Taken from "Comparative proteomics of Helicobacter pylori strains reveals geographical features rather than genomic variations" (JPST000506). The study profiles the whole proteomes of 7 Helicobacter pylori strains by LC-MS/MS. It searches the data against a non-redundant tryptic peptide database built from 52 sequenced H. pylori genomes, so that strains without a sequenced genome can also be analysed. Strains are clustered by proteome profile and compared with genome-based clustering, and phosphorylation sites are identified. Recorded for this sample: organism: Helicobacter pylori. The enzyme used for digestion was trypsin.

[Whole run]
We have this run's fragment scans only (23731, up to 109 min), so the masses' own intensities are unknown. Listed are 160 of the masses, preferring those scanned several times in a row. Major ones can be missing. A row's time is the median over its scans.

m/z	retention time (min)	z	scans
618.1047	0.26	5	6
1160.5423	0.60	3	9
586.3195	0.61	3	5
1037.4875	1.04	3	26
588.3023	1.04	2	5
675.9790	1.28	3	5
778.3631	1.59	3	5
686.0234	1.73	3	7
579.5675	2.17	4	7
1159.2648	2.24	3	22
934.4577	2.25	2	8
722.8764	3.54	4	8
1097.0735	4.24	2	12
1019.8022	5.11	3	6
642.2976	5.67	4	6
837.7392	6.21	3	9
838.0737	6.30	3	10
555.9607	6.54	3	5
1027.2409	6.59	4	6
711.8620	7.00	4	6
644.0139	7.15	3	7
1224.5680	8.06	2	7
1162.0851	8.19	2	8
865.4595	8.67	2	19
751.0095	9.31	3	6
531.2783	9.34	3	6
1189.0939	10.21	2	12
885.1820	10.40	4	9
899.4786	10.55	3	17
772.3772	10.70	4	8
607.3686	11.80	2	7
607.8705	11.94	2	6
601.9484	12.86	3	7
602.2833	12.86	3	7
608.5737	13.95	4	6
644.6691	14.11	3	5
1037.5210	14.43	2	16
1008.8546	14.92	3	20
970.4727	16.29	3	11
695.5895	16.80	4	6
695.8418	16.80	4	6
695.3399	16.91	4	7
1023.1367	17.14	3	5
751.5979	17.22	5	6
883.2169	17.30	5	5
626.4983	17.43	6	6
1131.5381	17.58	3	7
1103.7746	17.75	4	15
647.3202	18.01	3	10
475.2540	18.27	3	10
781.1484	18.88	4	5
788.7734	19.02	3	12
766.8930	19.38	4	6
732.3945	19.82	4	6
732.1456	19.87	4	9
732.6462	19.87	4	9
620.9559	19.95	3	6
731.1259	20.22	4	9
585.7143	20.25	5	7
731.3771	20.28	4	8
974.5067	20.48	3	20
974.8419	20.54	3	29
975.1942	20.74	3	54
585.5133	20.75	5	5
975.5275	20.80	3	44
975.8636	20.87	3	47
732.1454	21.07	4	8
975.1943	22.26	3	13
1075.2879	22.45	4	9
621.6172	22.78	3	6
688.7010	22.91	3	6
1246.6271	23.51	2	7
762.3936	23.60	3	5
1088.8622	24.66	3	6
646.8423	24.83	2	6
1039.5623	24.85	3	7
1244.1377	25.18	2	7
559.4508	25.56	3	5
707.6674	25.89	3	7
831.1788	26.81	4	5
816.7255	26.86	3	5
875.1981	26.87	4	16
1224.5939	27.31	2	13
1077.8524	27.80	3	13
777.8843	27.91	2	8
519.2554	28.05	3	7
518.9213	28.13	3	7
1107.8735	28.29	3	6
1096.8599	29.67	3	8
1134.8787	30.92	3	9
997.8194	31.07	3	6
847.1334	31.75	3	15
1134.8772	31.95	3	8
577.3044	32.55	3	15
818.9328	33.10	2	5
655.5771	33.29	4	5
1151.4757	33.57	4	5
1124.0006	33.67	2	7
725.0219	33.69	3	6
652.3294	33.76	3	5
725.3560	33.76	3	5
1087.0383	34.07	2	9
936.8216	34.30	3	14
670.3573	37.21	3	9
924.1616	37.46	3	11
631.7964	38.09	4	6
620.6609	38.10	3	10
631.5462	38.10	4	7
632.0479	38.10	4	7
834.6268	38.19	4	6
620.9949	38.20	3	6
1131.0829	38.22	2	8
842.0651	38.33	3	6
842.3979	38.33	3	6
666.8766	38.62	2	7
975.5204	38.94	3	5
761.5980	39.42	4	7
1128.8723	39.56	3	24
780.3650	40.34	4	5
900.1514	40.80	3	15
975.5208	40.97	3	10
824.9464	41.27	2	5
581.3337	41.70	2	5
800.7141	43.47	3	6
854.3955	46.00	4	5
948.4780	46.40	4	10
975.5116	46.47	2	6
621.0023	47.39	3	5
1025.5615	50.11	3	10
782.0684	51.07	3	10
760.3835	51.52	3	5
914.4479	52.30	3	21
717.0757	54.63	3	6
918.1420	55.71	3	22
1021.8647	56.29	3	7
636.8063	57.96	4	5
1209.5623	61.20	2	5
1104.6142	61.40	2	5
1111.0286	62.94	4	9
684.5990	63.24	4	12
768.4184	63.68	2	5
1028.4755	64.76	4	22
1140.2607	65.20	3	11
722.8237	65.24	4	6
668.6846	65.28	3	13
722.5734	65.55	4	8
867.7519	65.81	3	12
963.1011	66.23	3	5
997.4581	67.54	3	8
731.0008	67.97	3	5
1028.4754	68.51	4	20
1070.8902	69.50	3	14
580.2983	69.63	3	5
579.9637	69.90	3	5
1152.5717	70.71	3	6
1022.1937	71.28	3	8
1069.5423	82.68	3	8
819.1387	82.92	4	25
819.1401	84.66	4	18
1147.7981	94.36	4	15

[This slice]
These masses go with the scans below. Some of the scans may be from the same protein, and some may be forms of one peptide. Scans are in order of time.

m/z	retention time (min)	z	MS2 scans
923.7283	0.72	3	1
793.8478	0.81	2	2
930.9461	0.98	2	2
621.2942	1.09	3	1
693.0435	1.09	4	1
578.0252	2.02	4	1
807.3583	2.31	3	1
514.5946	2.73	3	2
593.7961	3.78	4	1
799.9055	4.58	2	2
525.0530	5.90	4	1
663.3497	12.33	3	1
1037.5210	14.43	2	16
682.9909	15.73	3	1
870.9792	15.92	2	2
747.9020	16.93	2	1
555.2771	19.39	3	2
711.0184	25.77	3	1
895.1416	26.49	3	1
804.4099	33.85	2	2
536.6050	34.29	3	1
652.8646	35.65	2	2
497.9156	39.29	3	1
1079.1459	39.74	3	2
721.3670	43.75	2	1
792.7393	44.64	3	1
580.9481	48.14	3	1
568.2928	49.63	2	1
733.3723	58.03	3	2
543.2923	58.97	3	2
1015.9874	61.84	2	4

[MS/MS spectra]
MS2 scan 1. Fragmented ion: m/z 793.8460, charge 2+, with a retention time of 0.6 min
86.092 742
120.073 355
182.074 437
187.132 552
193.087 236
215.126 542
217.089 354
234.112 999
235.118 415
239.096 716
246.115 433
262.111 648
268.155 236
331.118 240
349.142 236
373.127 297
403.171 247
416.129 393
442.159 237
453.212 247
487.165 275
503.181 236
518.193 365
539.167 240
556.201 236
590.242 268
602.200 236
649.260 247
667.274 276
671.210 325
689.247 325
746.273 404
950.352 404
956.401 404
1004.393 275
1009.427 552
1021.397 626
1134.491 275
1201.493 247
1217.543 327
Annotated peaks: b5 at 649.260 | b8 +DAD at 950.352 | b9 +A at 1021.397 | b10 +L at 1134.491 | b4-NH3 at 518.193 | b9-NH3 at 1004.393 | b11-H2O at 1217.543
Call: NFSWNDADALTLGY
Conf.: high

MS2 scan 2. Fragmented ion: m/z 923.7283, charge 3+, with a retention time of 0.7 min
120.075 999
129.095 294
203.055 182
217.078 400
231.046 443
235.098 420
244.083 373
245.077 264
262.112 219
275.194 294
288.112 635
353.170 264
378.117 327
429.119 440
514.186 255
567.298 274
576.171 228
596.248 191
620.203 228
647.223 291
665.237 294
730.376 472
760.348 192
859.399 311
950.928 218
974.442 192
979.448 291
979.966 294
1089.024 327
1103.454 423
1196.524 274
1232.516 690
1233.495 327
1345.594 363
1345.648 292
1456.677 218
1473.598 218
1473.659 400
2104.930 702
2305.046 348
Annotated peaks: y4 at 567.298 | y5 +Y at 730.376 | y6 +E at 859.399 | y7 +D at 974.442 | y9 +EE at 1232.516 | y10 +L at 1345.594 | y11 +Q at 1473.659 | y15 2+ at 950.928 | y16 2+ +G at 979.448 | y17 +F at 2104.930 | y19 +EA at 2305.046 | y20 2+ +S at 1196.524 | b6 at 665.237 | b6-H2O at 647.223
Call: DDFSEAFGGELQQLEEDEYYEKK
Conf.: high

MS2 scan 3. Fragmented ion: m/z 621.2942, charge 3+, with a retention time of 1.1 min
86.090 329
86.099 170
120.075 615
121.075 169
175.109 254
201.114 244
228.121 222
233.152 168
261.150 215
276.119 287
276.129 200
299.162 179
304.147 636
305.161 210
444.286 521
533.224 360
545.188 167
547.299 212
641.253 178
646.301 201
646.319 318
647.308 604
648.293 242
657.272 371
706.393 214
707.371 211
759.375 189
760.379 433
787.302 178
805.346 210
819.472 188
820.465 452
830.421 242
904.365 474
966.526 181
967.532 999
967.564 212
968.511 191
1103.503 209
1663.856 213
Annotated peaks: y4 at 533.224 | y5 +L at 646.319 | y6 +L at 759.375 | y7 +A at 830.421 | b6 at 657.272 | b10 at 1103.503 | b7-NH3 at 787.302 | Imm-L/I at 86.099
Call: NADENLFLN[Deamidated]ALLNDER
Conf.: very low
Lower-ranked matches: NADENLFLNALLNDER with an M+1 precursor, very low
Either deamidation, or the instrument picked a heavier isotope.

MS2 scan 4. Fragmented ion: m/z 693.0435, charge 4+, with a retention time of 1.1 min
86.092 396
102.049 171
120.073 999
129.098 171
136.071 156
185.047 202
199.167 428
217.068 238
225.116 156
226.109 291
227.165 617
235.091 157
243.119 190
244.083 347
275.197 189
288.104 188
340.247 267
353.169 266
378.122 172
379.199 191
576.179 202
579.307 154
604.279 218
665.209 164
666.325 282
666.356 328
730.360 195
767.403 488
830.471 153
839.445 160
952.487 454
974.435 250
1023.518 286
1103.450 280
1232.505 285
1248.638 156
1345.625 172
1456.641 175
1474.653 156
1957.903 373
Annotated peaks: y7 at 974.435 | y10 +LEE at 1345.625 | y16 at 1957.903 | b3 +DDF at 378.122 | y11-NH3 at 1456.641
Call: DDFSEAFGGELQQLEEDEYYEKK
Conf.: low
Probably mixed in: ILLIDFDPQANATSSLGFR, charge 3, m/z 693.35; its peaks: y6 at 666.356 | y7 at 767.403 | b7 at 830.471 | y9 at 952.487 | y10 at 1023.518 | y12 at 1248.638

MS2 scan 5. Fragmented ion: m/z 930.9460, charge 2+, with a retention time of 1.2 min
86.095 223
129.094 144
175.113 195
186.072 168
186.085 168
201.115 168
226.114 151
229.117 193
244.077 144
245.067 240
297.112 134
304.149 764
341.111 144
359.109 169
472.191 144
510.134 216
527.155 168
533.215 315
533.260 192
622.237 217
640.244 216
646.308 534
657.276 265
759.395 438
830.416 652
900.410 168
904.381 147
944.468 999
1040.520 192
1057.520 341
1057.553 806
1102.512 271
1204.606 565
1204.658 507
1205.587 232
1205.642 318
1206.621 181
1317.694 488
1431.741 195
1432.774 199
Annotated peaks: y5 at 646.308 | y6 +L at 759.395 | y7 +A at 830.416 | y8 +N at 944.468 | y9 +L at 1057.553 | y10 +F at 1204.606 | y11 +L at 1317.694 | y12 +N at 1431.741 | b2 +NA at 186.085 | b6 at 657.276 | b10 at 1102.512 | y9-NH3 at 1040.520 | b6-NH3 at 640.244 | b8-NH3 at 900.410 | Imm-L/I at 86.095
Call: NADENLFLNALLNDER
Conf.: very high

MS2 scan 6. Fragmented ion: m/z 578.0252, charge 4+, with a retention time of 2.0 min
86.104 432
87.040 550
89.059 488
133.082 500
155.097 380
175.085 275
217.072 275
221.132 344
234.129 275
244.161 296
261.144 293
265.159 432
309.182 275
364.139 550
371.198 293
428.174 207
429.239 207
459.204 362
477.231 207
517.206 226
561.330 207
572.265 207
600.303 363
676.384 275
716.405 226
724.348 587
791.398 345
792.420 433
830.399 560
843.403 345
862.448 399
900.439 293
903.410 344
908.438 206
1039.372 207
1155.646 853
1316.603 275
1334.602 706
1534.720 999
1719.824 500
Annotated peaks: y3 +HSK at 371.198 | y7 at 830.399 | y11 at 1334.602 | y12 2+ +L at 724.348 | y13 +S at 1534.720 | y15 +GQ at 1719.824 | b3 +TDF at 364.139 | b4 +I at 477.231 | y11-H2O at 1316.603 | y16-NH3 2+ at 908.438
Call: TDFILGQSLEDFLDKTDHSK
Conf.: high

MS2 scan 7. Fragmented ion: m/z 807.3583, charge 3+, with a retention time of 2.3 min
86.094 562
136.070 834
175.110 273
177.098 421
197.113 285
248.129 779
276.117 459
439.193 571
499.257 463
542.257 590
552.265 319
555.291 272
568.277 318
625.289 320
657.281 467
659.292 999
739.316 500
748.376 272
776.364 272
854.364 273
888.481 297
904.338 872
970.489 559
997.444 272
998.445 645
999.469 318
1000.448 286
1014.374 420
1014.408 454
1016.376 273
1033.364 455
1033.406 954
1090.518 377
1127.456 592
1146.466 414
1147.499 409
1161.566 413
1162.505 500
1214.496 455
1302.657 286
Annotated peaks: y8 at 1033.406 | y9 +L at 1146.466 | b4 at 499.257 | b5 +C[Carbamidomethyl] at 659.292 | y8-NH3 at 1016.376 | b6-NH3 at 739.316 | Imm-L/I at 86.094
Call: RLNDC[Carbamidomethyl]PIEYLLESC[Carbamidomethyl]DFYGR
Conf.: low

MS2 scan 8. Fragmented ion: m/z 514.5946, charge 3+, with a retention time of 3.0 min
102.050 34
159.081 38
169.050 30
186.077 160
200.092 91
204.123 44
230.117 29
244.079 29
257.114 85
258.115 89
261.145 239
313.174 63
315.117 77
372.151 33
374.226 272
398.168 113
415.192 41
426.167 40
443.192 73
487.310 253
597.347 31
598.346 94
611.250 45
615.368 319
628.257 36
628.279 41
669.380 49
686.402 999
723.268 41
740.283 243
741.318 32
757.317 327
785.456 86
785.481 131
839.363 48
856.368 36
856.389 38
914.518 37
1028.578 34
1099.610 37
Annotated peaks: y6 at 615.368 | y7 +A at 686.402 | y8 +V at 785.481 | y9 +E at 914.518 | y10 +N at 1028.578 | y11 +A at 1099.610 | b4 at 443.192 | b6 +AN at 628.279 | b7 +E at 757.317 | b8 +V at 856.389 | y6-NH3 at 598.346 | y7-NH3 at 669.380 | b4-NH3 at 426.167 | b6-NH3 at 611.250 | b7-NH3 at 740.283 | b8-NH3 at 839.363
Call: ANAWANEVAQILGGK
Conf.: high

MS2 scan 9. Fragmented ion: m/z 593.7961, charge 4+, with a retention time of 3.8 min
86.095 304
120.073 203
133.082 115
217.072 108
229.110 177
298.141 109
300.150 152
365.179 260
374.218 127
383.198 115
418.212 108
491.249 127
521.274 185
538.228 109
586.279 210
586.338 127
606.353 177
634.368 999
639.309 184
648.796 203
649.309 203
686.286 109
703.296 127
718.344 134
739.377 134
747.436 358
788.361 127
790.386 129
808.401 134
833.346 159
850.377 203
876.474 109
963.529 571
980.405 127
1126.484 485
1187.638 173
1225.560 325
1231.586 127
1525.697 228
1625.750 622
Annotated peaks: y3 +AM[Oxidation]K at 365.179 | y7 at 850.377 | y9 +FE at 1126.484 | y10 +V at 1225.560 | y11 2+ +A at 648.796 | y14 +TDL at 1625.750 | y19 3+ at 739.377 | b5 at 521.274 | b6 +L at 634.368 | b7 +I at 747.436 | b7 2+ at 374.218 | b9 +TD at 963.529 | y6-NH3 at 686.286 | y7-NH3 at 833.346 | int DLA at 300.150 | Imm-L/I at 86.095
Call: GVVHQLITDLAVFEFSHNAM[Oxidation]K
Conf.: very high

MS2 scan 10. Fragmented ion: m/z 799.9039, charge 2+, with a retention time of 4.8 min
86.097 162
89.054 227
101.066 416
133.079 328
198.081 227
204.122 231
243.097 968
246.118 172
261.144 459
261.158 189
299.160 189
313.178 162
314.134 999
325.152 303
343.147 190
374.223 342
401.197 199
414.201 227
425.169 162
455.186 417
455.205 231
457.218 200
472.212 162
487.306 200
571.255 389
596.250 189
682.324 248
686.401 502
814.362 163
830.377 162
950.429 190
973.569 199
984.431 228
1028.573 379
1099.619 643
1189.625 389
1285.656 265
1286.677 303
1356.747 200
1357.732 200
Annotated peaks: y3 +GGK at 261.158 | y10 at 1028.573 | y11 +A at 1099.619 | y13 +AW at 1356.747 | b5 at 571.255 | b7 +NE at 814.362 | Imm-L/I at 86.097
Call: [Carbamidomethyl]-ANAWANEVAQILGGK
Conf.: very low

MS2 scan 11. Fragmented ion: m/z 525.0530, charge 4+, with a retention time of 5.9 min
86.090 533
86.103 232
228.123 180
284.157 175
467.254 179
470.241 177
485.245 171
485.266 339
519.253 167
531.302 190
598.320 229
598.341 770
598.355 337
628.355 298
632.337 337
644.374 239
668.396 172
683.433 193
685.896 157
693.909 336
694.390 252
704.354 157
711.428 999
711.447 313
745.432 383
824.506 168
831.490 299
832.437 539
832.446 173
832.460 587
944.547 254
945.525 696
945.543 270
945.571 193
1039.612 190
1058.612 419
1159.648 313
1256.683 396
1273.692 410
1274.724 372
Annotated peaks: y4 at 531.302 | y5 +L at 644.374 | y6 +T at 745.432 | y7 +S at 832.460 | y8 +L at 945.543 | y9 +I at 1058.612 | y12 2+ +LNT at 693.909 | b4 at 485.266 | b5 +I at 598.355 | b6 +I at 711.447 | b9 +LNT at 1039.612 | y11-NH3 at 1256.683 | y11-H2O 2+ at 628.355 | b4-H2O at 467.254 | b12-NH3 2+ at 668.396
Call: KLNEIILNTILSTLNNRK
Conf.: very high

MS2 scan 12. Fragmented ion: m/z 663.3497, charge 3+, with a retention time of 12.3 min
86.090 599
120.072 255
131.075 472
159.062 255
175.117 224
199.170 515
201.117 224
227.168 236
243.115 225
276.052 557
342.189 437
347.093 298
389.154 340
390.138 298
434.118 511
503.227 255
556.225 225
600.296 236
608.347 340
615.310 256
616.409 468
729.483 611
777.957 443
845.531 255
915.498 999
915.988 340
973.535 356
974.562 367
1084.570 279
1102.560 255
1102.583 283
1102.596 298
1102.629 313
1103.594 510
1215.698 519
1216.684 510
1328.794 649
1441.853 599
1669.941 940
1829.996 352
Annotated peaks: y5 at 616.409 | y6 +L at 729.483 | y9 +EED at 1102.596 | y10 +L at 1215.698 | y10 2+ at 608.347 | y11 +L at 1328.794 | y12 +L at 1441.853 | y13 2+ +I at 777.957 | y14 +D at 1669.941 | y15 +C[Carbamidomethyl] at 1829.996 | y15 2+ at 915.498 | y9-H2O at 1084.570
Call: SAC[Carbamidomethyl]DILLLEEDLS[Formyl]LLKK
Conf.: high

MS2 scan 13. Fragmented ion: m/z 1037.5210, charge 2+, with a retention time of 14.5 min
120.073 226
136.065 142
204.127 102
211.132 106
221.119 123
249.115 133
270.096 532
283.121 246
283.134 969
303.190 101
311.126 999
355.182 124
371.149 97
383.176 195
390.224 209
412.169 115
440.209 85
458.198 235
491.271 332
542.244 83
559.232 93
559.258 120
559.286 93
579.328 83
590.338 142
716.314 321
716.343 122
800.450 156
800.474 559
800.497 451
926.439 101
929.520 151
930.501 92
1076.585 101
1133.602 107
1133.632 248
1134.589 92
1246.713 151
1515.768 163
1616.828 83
Annotated peaks: y8 at 800.497 | y9 +E at 929.520 | y10 +F at 1076.585 | y11 +G at 1133.632 | y12 +L at 1246.713 | y16 at 1616.828 | b4 at 559.258
Call: FYFTPGDLGFEPIVTSVGK
Conf.: high

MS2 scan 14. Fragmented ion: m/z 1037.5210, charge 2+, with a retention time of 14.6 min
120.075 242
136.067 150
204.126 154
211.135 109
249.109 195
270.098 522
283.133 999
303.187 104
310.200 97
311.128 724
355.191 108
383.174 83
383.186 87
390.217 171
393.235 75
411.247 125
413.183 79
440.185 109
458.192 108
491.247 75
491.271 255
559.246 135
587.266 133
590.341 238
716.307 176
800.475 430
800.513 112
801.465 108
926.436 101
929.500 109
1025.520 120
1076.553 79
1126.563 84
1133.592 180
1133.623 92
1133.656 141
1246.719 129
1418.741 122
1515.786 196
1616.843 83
The same precursor as scan 13 and at about the same time. Recurring here: scan 13's b4, y11, y12 and y16.
Annotated peaks: y5 at 491.271 | y6 +V at 590.341 | y8 +PI at 800.475 | y11 +GFE at 1133.623 | y12 +L at 1246.719 | y14 +GD at 1418.741 | y15 +P at 1515.786 | y16 +T at 1616.843 | b4 at 559.246 | b3-H2O at 440.185
Call: FYFTPGDLGFEPIVTSVGK
Conf.: high

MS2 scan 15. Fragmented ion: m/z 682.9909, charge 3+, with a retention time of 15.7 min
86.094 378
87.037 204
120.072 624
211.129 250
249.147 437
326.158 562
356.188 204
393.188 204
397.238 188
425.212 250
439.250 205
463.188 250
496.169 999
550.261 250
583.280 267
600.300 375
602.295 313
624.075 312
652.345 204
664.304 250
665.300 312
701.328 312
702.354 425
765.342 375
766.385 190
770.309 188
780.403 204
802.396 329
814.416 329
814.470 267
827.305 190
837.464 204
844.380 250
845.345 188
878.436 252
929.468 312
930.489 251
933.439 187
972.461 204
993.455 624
Annotated peaks: y4 at 550.261 | y5 +N at 664.304 | y6 +T at 765.342 | y7 +L at 878.436 | y8 +D at 993.455 | y10 2+ +PL at 602.295 | b7 at 844.380 | int PLDL at 439.250 | Imm-L/I at 86.094
Call: LYDTFGFPLDLTNDM[Oxidation]LR
Conf.: high

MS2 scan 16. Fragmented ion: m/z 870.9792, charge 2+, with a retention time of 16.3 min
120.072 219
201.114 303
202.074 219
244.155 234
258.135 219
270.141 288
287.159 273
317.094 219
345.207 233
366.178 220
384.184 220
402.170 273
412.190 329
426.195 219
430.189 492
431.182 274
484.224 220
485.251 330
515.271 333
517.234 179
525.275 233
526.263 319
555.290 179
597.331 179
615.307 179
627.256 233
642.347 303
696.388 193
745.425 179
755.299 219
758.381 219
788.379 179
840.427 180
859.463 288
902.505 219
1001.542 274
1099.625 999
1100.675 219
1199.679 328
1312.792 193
Annotated peaks: y3 +TPK at 345.207 | y11 at 1099.625 | b5 at 430.189 | b7 +LV at 642.347 | b5-H2O at 412.190 | b6-H2O at 525.275
Call: SGGIDLVVVDSVAALTPK
Conf.: low

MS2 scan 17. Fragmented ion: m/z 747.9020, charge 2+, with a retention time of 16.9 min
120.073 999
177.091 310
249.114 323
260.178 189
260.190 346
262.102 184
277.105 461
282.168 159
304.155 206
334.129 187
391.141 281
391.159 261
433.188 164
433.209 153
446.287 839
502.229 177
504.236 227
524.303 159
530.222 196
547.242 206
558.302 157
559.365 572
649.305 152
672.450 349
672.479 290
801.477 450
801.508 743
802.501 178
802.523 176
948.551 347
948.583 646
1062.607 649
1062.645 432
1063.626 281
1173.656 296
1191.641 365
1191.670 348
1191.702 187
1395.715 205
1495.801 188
Annotated peaks: y7 at 801.508 | y8 +F at 948.583 | y9 +N at 1062.607 | y10 +E at 1191.670 | b4 at 433.209 | b5 +N at 547.242 | y10-H2O at 1173.656 | b5-NH3 at 530.222 | int FEN at 391.159
Call: VGFENFEILSVLK
Conf.: high

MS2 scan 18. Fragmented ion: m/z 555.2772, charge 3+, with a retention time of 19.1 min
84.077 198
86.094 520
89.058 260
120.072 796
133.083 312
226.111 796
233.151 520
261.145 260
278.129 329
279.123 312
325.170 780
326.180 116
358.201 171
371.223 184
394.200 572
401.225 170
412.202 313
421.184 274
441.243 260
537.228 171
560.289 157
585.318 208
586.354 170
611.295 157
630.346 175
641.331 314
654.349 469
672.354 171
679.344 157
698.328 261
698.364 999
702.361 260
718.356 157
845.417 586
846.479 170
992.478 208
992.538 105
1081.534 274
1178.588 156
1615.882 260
Annotated peaks: y5 at 641.331 | y6 +G at 698.364 | y7 +F at 845.417 | y8 +F at 992.478 | y10 +VS at 1178.588 | y12 2+ +PQ at 702.361 | b6-H2O at 654.349 | Imm-L/I at 86.094
Call: FLPQVSFFGSYIMK
Conf.: low
Lower-ranked matches: FLPQVSFFGSYLMK, low
I/L variants: identical fragment masses.

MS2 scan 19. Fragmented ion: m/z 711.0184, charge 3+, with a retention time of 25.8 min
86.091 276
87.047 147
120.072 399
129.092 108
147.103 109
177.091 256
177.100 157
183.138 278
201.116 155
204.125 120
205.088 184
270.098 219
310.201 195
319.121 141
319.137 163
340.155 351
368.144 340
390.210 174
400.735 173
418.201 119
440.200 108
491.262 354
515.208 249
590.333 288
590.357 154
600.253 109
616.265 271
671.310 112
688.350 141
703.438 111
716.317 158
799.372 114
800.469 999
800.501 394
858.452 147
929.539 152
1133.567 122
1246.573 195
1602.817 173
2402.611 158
Annotated peaks: y6 at 590.357 | y7 +I at 703.438 | y8 +P at 800.501 | y9 +E at 929.539 | b4 at 616.265 | a1 at 177.100
Call: [Carbamidomethyl]-FYFTPGDLGFEPIVTSVGK
Conf.: very low
Lower-ranked matches: FYFTPGD[Carbamidomethyl]LGFEPIVTSVGK, very low
Too few site-determining ions to place the modification firmly.

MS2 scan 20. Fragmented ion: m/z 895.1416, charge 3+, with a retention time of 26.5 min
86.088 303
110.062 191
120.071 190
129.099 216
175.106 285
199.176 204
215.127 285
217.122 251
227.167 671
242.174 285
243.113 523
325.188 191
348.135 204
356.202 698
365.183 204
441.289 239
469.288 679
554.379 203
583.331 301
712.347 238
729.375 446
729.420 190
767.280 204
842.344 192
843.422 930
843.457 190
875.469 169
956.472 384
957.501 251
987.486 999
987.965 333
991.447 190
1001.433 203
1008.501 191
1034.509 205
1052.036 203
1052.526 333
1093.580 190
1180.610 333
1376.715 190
Annotated peaks: y6 at 729.375 | y7 +N at 843.422 | y9 +HL at 1093.580 | y10 +S at 1180.610 | y17 2+ at 987.486 | b8-NH3 2+ at 469.288 | int LNP at 325.188
Call: LLELLKPFSFSDLSHLNPTQLDR
Conf.: low

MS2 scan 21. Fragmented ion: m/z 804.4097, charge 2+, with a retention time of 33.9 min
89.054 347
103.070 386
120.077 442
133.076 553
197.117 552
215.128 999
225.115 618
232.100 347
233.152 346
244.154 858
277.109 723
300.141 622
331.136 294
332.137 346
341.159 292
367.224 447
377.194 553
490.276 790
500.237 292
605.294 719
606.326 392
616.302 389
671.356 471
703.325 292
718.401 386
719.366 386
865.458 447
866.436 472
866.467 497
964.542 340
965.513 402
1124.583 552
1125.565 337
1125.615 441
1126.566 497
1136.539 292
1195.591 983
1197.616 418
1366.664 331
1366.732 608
Annotated peaks: y6 at 718.401 | y7 +F at 865.458 | y8 +V at 964.542 | y9 +C[Carbamidomethyl] at 1124.583 | y10 +A at 1195.591 | y7 isotope at 866.467
Call: ELGLAC[Carbamidomethyl]VFLDLETK
Conf.: high

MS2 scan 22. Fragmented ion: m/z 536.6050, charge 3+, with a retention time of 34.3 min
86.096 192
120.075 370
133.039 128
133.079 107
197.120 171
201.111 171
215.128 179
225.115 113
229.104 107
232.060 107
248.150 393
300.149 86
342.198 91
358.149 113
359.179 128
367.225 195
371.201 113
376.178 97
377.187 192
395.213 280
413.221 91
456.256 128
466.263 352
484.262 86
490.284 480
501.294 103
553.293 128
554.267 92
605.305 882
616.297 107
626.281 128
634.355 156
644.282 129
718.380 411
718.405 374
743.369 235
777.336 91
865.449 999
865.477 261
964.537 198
The same neutral mass as scan 21, in a different charge state and at about the same time. Shared peaks include that scan's y6, y7 and y8.
Annotated peaks: y4 at 490.284 | y5 +D at 605.305 | y6 +L at 718.405 | y7 +F at 865.477 | y8 +V at 964.537 | b7 at 743.369 | y9-NH3 2+ at 554.267 | b5-H2O at 466.263 | Imm-L/I at 86.096
Call: ELGLAC[Carbamidomethyl]VFLDLETK
Conf.: high

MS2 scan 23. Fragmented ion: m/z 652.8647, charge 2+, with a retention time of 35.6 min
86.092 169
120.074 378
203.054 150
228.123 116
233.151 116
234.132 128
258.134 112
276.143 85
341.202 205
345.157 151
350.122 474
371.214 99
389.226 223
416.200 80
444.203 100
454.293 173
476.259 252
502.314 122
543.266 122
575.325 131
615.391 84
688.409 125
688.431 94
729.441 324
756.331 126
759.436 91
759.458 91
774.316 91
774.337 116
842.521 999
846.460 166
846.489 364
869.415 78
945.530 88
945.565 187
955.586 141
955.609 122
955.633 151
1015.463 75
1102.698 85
Annotated peaks: y4 at 502.314 | y5 +L at 615.391 | y6 +N at 729.441 | y7 +L at 842.521 | y8 +I at 955.609 | int ILNL at 454.293
Call: SDFILNLLLEK
Conf.: very high

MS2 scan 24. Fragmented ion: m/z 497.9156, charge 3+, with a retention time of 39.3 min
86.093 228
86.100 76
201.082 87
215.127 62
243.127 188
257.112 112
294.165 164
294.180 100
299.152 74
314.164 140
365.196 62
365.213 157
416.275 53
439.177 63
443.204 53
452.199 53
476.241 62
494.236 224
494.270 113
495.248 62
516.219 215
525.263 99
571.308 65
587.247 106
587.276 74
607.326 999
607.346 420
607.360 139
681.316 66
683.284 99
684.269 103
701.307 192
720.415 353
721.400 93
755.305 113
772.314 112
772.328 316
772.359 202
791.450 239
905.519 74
Annotated peaks: y2 +FK at 294.180 | y3 +A at 365.213 | y4 +E at 494.270 | y5 +I at 607.346 | y6 +I at 720.415 | y8 +NA at 905.519 | b6 at 587.276 | b7 +N at 701.307 | b8 +A at 772.359 | y4-H2O at 476.241
Call: N[Deamidated]SIEAANAIIEAFK
Conf.: high
Lower-ranked matches: NSIEAAN[Deamidated]AIIEAFK, very low
Too few site-determining ions to place the modification firmly.

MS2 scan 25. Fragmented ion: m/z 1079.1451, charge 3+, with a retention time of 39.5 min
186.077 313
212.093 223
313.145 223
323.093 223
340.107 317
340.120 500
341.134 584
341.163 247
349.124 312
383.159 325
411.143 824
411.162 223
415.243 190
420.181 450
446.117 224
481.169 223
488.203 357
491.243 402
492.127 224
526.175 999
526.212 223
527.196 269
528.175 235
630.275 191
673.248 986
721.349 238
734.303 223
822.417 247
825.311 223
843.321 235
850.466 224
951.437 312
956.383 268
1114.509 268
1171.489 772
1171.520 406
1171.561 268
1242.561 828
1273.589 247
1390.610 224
Annotated peaks: b3 +[Gln->pyro-Glu]-QNN at 340.120 | b6 +ADF at 673.248 | b11 at 1171.520 | b12 +A at 1242.561 | b3-NH3 at 323.093
Call: [Gln->pyro-Glu]-QNNADFSAILNAYVPNEFVGYETTEC[Carbamidomethyl]SAK
Conf.: low

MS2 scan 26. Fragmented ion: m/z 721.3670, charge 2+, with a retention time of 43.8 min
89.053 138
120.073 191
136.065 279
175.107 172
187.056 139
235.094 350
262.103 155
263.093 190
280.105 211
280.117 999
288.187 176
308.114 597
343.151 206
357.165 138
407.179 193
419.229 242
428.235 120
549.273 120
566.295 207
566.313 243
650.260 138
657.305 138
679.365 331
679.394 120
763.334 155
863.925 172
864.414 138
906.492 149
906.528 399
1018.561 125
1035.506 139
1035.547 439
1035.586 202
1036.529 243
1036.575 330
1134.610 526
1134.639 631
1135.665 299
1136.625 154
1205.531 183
Annotated peaks: y4 at 566.313 | y5 +L at 679.394 | y7 +NI at 906.528 | y8 +E at 1035.547 | y9 +V at 1134.639
Call: [Carbamidomethyl]-SYVENILFMLR
Conf.: low

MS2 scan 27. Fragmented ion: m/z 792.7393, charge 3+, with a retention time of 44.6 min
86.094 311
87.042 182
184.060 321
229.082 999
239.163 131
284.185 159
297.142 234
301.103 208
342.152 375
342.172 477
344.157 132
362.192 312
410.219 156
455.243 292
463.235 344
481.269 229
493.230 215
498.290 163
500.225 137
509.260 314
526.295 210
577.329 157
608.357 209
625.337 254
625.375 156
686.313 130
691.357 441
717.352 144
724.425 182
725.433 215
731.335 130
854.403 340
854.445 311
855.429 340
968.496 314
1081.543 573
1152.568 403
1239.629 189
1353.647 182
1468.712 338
Annotated peaks: y6 at 691.357 | y7 +Y at 854.403 | y9 +NL at 1081.543 | y10 +A at 1152.568 | y11 +S at 1239.629 | y12 +N at 1353.647 | y13 +D at 1468.712 | b3 +[Carbamidomethyl]-GNL at 342.172 | b5 +LA at 526.295 | b6 +V at 625.375 | b7 +V at 724.425 | b5-NH3 at 509.260 | Imm-L/I at 86.094
Call: [Carbamidomethyl]-GNLLAVVLADNSANLYDITSQK
Conf.: very low

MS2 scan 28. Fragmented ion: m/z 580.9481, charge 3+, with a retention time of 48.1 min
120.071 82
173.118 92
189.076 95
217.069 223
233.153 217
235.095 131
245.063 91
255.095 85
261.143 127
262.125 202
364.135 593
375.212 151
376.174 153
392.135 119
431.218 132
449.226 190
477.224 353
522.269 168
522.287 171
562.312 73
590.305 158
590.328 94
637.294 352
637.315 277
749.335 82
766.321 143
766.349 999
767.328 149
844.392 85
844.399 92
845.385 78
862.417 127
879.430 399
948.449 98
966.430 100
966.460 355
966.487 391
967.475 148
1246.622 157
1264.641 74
Against scan 6, this peptide measures about 568.25 Da lighter. Recurring here: that scan's b4. Moved by the same mass: scan 6's y11 to 766.349 (y6 here), y13 to 966.487 (y8 here).
Annotated peaks: y4 at 522.287 | y5 +D at 637.315 | y6 +E at 766.349 | y7 +L at 879.430 | y8 +S at 966.487 | y11 +LGQ at 1264.641 | b4 at 477.224 | b5 +L at 590.328 | b8 +GQS at 862.417 | y6-NH3 at 749.335 | y7-H2O 2+ at 431.218 | y8-H2O at 948.449 | y11-H2O at 1246.622 | b8-H2O at 844.399 | b8-NH3 at 845.385
Call: TDFILGQSLEDFLDK
Conf.: very high

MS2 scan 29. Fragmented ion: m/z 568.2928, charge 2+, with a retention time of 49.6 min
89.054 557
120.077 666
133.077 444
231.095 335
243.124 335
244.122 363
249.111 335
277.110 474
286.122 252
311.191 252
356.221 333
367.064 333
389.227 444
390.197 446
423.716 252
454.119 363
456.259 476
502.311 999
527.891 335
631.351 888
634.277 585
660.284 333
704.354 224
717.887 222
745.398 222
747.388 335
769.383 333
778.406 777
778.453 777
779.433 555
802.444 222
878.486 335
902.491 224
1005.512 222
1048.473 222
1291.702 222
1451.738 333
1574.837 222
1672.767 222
Annotated peaks: y4 at 502.311 | y5 +E at 631.351 | y6 +F at 778.406 | b4-NH3 2+ at 244.122
Call: AREFEQRAK with an M+1 precursor
Conf.: low

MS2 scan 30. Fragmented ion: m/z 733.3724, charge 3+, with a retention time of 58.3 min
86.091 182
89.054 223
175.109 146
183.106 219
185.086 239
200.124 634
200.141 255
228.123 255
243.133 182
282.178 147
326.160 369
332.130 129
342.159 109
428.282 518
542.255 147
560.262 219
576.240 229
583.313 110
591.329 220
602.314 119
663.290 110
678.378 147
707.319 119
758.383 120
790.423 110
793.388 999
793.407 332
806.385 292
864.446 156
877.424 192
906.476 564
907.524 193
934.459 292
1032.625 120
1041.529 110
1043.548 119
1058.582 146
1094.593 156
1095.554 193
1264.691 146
Annotated peaks: y4 at 428.282 | y6 +SY at 678.378 | y7 +N[Deamidated] at 793.407 | y8 +L at 906.476 | y10 +ST at 1094.593 | y11 2+ +A at 583.313 | y12 +V at 1264.691 | b8 at 934.459 | a2 at 200.141 | int PAL at 282.178
Call: NLPDLSFFVASTLN[Deamidated]SYPALK
Conf.: high

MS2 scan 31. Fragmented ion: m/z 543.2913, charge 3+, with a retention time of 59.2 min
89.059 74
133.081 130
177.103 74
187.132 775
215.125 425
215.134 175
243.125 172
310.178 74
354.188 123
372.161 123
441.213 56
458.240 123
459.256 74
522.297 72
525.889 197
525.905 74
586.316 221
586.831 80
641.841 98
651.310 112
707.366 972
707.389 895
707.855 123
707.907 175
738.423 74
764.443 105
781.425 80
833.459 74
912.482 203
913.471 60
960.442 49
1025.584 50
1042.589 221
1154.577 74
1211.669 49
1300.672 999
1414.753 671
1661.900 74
Annotated peaks: y8 at 1042.589 | y10 +EE at 1300.672 | y11 2+ +L at 707.389 | b5 at 586.316 | y7-NH3 at 912.482 | y8-NH3 at 1025.584 | y10-H2O 2+ at 641.841
Call: TLLEEIMALRPWR
Conf.: high

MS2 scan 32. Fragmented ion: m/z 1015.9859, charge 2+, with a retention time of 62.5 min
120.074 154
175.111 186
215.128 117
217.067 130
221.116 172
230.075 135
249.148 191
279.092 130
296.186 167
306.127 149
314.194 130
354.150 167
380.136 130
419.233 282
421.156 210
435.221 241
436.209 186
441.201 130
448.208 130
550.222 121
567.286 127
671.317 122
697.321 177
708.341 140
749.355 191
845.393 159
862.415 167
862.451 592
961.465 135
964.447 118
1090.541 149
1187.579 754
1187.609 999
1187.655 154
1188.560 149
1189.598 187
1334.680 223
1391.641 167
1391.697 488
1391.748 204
Annotated peaks: y6 at 749.355 | y7 +L at 862.451 | y10 +PLD at 1187.609 | y11 +F at 1334.680 | y12 +G at 1391.697 | b6 at 697.321
Call: LYDTFGFPLDLTNDMLR
Conf.: high

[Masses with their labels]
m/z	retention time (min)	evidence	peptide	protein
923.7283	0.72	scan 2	DDFSEAFGGELQQLEEDEYYEKK	DUF342 domain-containing protein (A0AAE7P6C7)
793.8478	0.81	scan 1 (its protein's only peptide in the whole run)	NFSWNDADALTLGY	ribE (rests on one peptide)
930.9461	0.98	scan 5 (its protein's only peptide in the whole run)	NADENLFLNALLNDER	a variant or close relative of purB (rests on one peptide)
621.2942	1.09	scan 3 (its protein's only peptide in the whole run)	NADENLFLN[Deamidated]ALLNDER (only a guess)	a variant or close relative of purB, if the peptide is right (rests on one peptide)
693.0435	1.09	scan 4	DDFSEAFGGELQQLEEDEYYEKK (uncertain)	DUF342 domain-containing protein (A0AAE7P6C7), if the peptide is right
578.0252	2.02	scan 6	TDFILGQSLEDFLDKTDHSK	a variant or close relative of cmoB
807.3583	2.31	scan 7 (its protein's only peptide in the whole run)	RLNDC[Carbamidomethyl]PIEYLLESC[Carbamidomethyl]DFYGR (uncertain)	peptide chain release factor N(5)-glutamine methyltransferase (A0A238GXL1), if the peptide is right (rests on one peptide)
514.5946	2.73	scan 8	ANAWANEVAQILGGK	a variant or close relative of alaS
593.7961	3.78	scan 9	GVVHQLITDLAVFEFSHNAM[Oxidation]K	a variant or close relative of scoB
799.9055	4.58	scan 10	[Carbamidomethyl]-ANAWANEVAQILGGK (only a guess)	a variant or close relative of alaS, if the peptide is right
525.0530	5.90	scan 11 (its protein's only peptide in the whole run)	KLNEIILNTILSTLNNRK	hemH (rests on one peptide)
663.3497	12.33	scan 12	SAC[Carbamidomethyl]DILLLEEDLS[Formyl]LLKK	Copper-transporting ATPase (A0AAC8SBJ7)
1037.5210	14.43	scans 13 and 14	FYFTPGDLGFEPIVTSVGK	Carbon-nitrogen hydrolase (A0AAE7AQM9)
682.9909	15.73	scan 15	LYDTFGFPLDLTNDM[Oxidation]LR	alaS
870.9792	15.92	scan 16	SGGIDLVVVDSVAALTPK (uncertain)	recA, if the peptide is right
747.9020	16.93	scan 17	VGFENFEILSVLK	cmoB
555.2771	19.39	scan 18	FLPQVSFFGSYIMK (I or L uncertain)	Lipase (A0A4Y4X1Q0)
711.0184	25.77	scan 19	[Carbamidomethyl]-FYFTPGDLGFEPIVTSVGK (only a guess)	Carbon-nitrogen hydrolase (A0AAE7AQM9), if the peptide is right
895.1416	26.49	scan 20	LLELLKPFSFSDLSHLNPTQLDR (uncertain)	a variant or close relative of gltX1, if the peptide is right
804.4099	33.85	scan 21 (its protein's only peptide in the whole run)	ELGLAC[Carbamidomethyl]VFLDLETK	HP_0274 (rests on one peptide)
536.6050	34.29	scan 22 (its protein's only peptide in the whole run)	ELGLAC[Carbamidomethyl]VFLDLETK	HP_0274 (rests on one peptide)
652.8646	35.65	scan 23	SDFILNLLLEK	a variant or close relative of Copper-transporting ATPase (A0AAC8SBJ7)
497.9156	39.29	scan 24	N[Deamidated]SIEAANAIIEAFK (site uncertain)	gltX1
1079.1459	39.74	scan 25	[Gln->pyro-Glu]-QNNADFSAILNAYVPNEFVGYETTEC[Carbamidomethyl]SAK (uncertain)	a variant or close relative of alaS, if the peptide is right
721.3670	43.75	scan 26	[Carbamidomethyl]-SYVENILFMLR (uncertain)	gltA, if the peptide is right
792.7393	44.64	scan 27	[Carbamidomethyl]-GNLLAVVLADNSANLYDITSQK (only a guess)	pgbB, if the peptide is right
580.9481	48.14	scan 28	TDFILGQSLEDFLDK	cmoB
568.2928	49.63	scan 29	AREFEQRAK with an M+1 precursor (only a guess)	a variant or close relative of pgbB, if the peptide is right
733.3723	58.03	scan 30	NLPDLSFFVASTLN[Deamidated]SYPALK	Lipase (A0A4Y4X1Q0)
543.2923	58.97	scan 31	TLLEEIMALRPWR	cmoB
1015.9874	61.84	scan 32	LYDTFGFPLDLTNDMLR	alaS

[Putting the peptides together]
- Scans 6, 17, 28 and 31: 4 peptides of tRNA U34 carboxymethyltransferase (cmoB, O25173) or of its close relatives.
- Scans 8, 15 and 32: 2 peptides of Alanine--tRNA ligase (alaS, P56452) or of its close relatives. Scans 10 and 25 may belong here too.
- Scans 12 and 23: 2 peptides of Copper-transporting ATPase (C2842_07810, A0AAC8SBJ7) or of its close relatives.
- Scans 18 and 30: 2 peptides of Lipase (B0X69_02455, A0A4Y4X1Q0). These scans cover residues 312-331 and 351-364 of its 510 residues.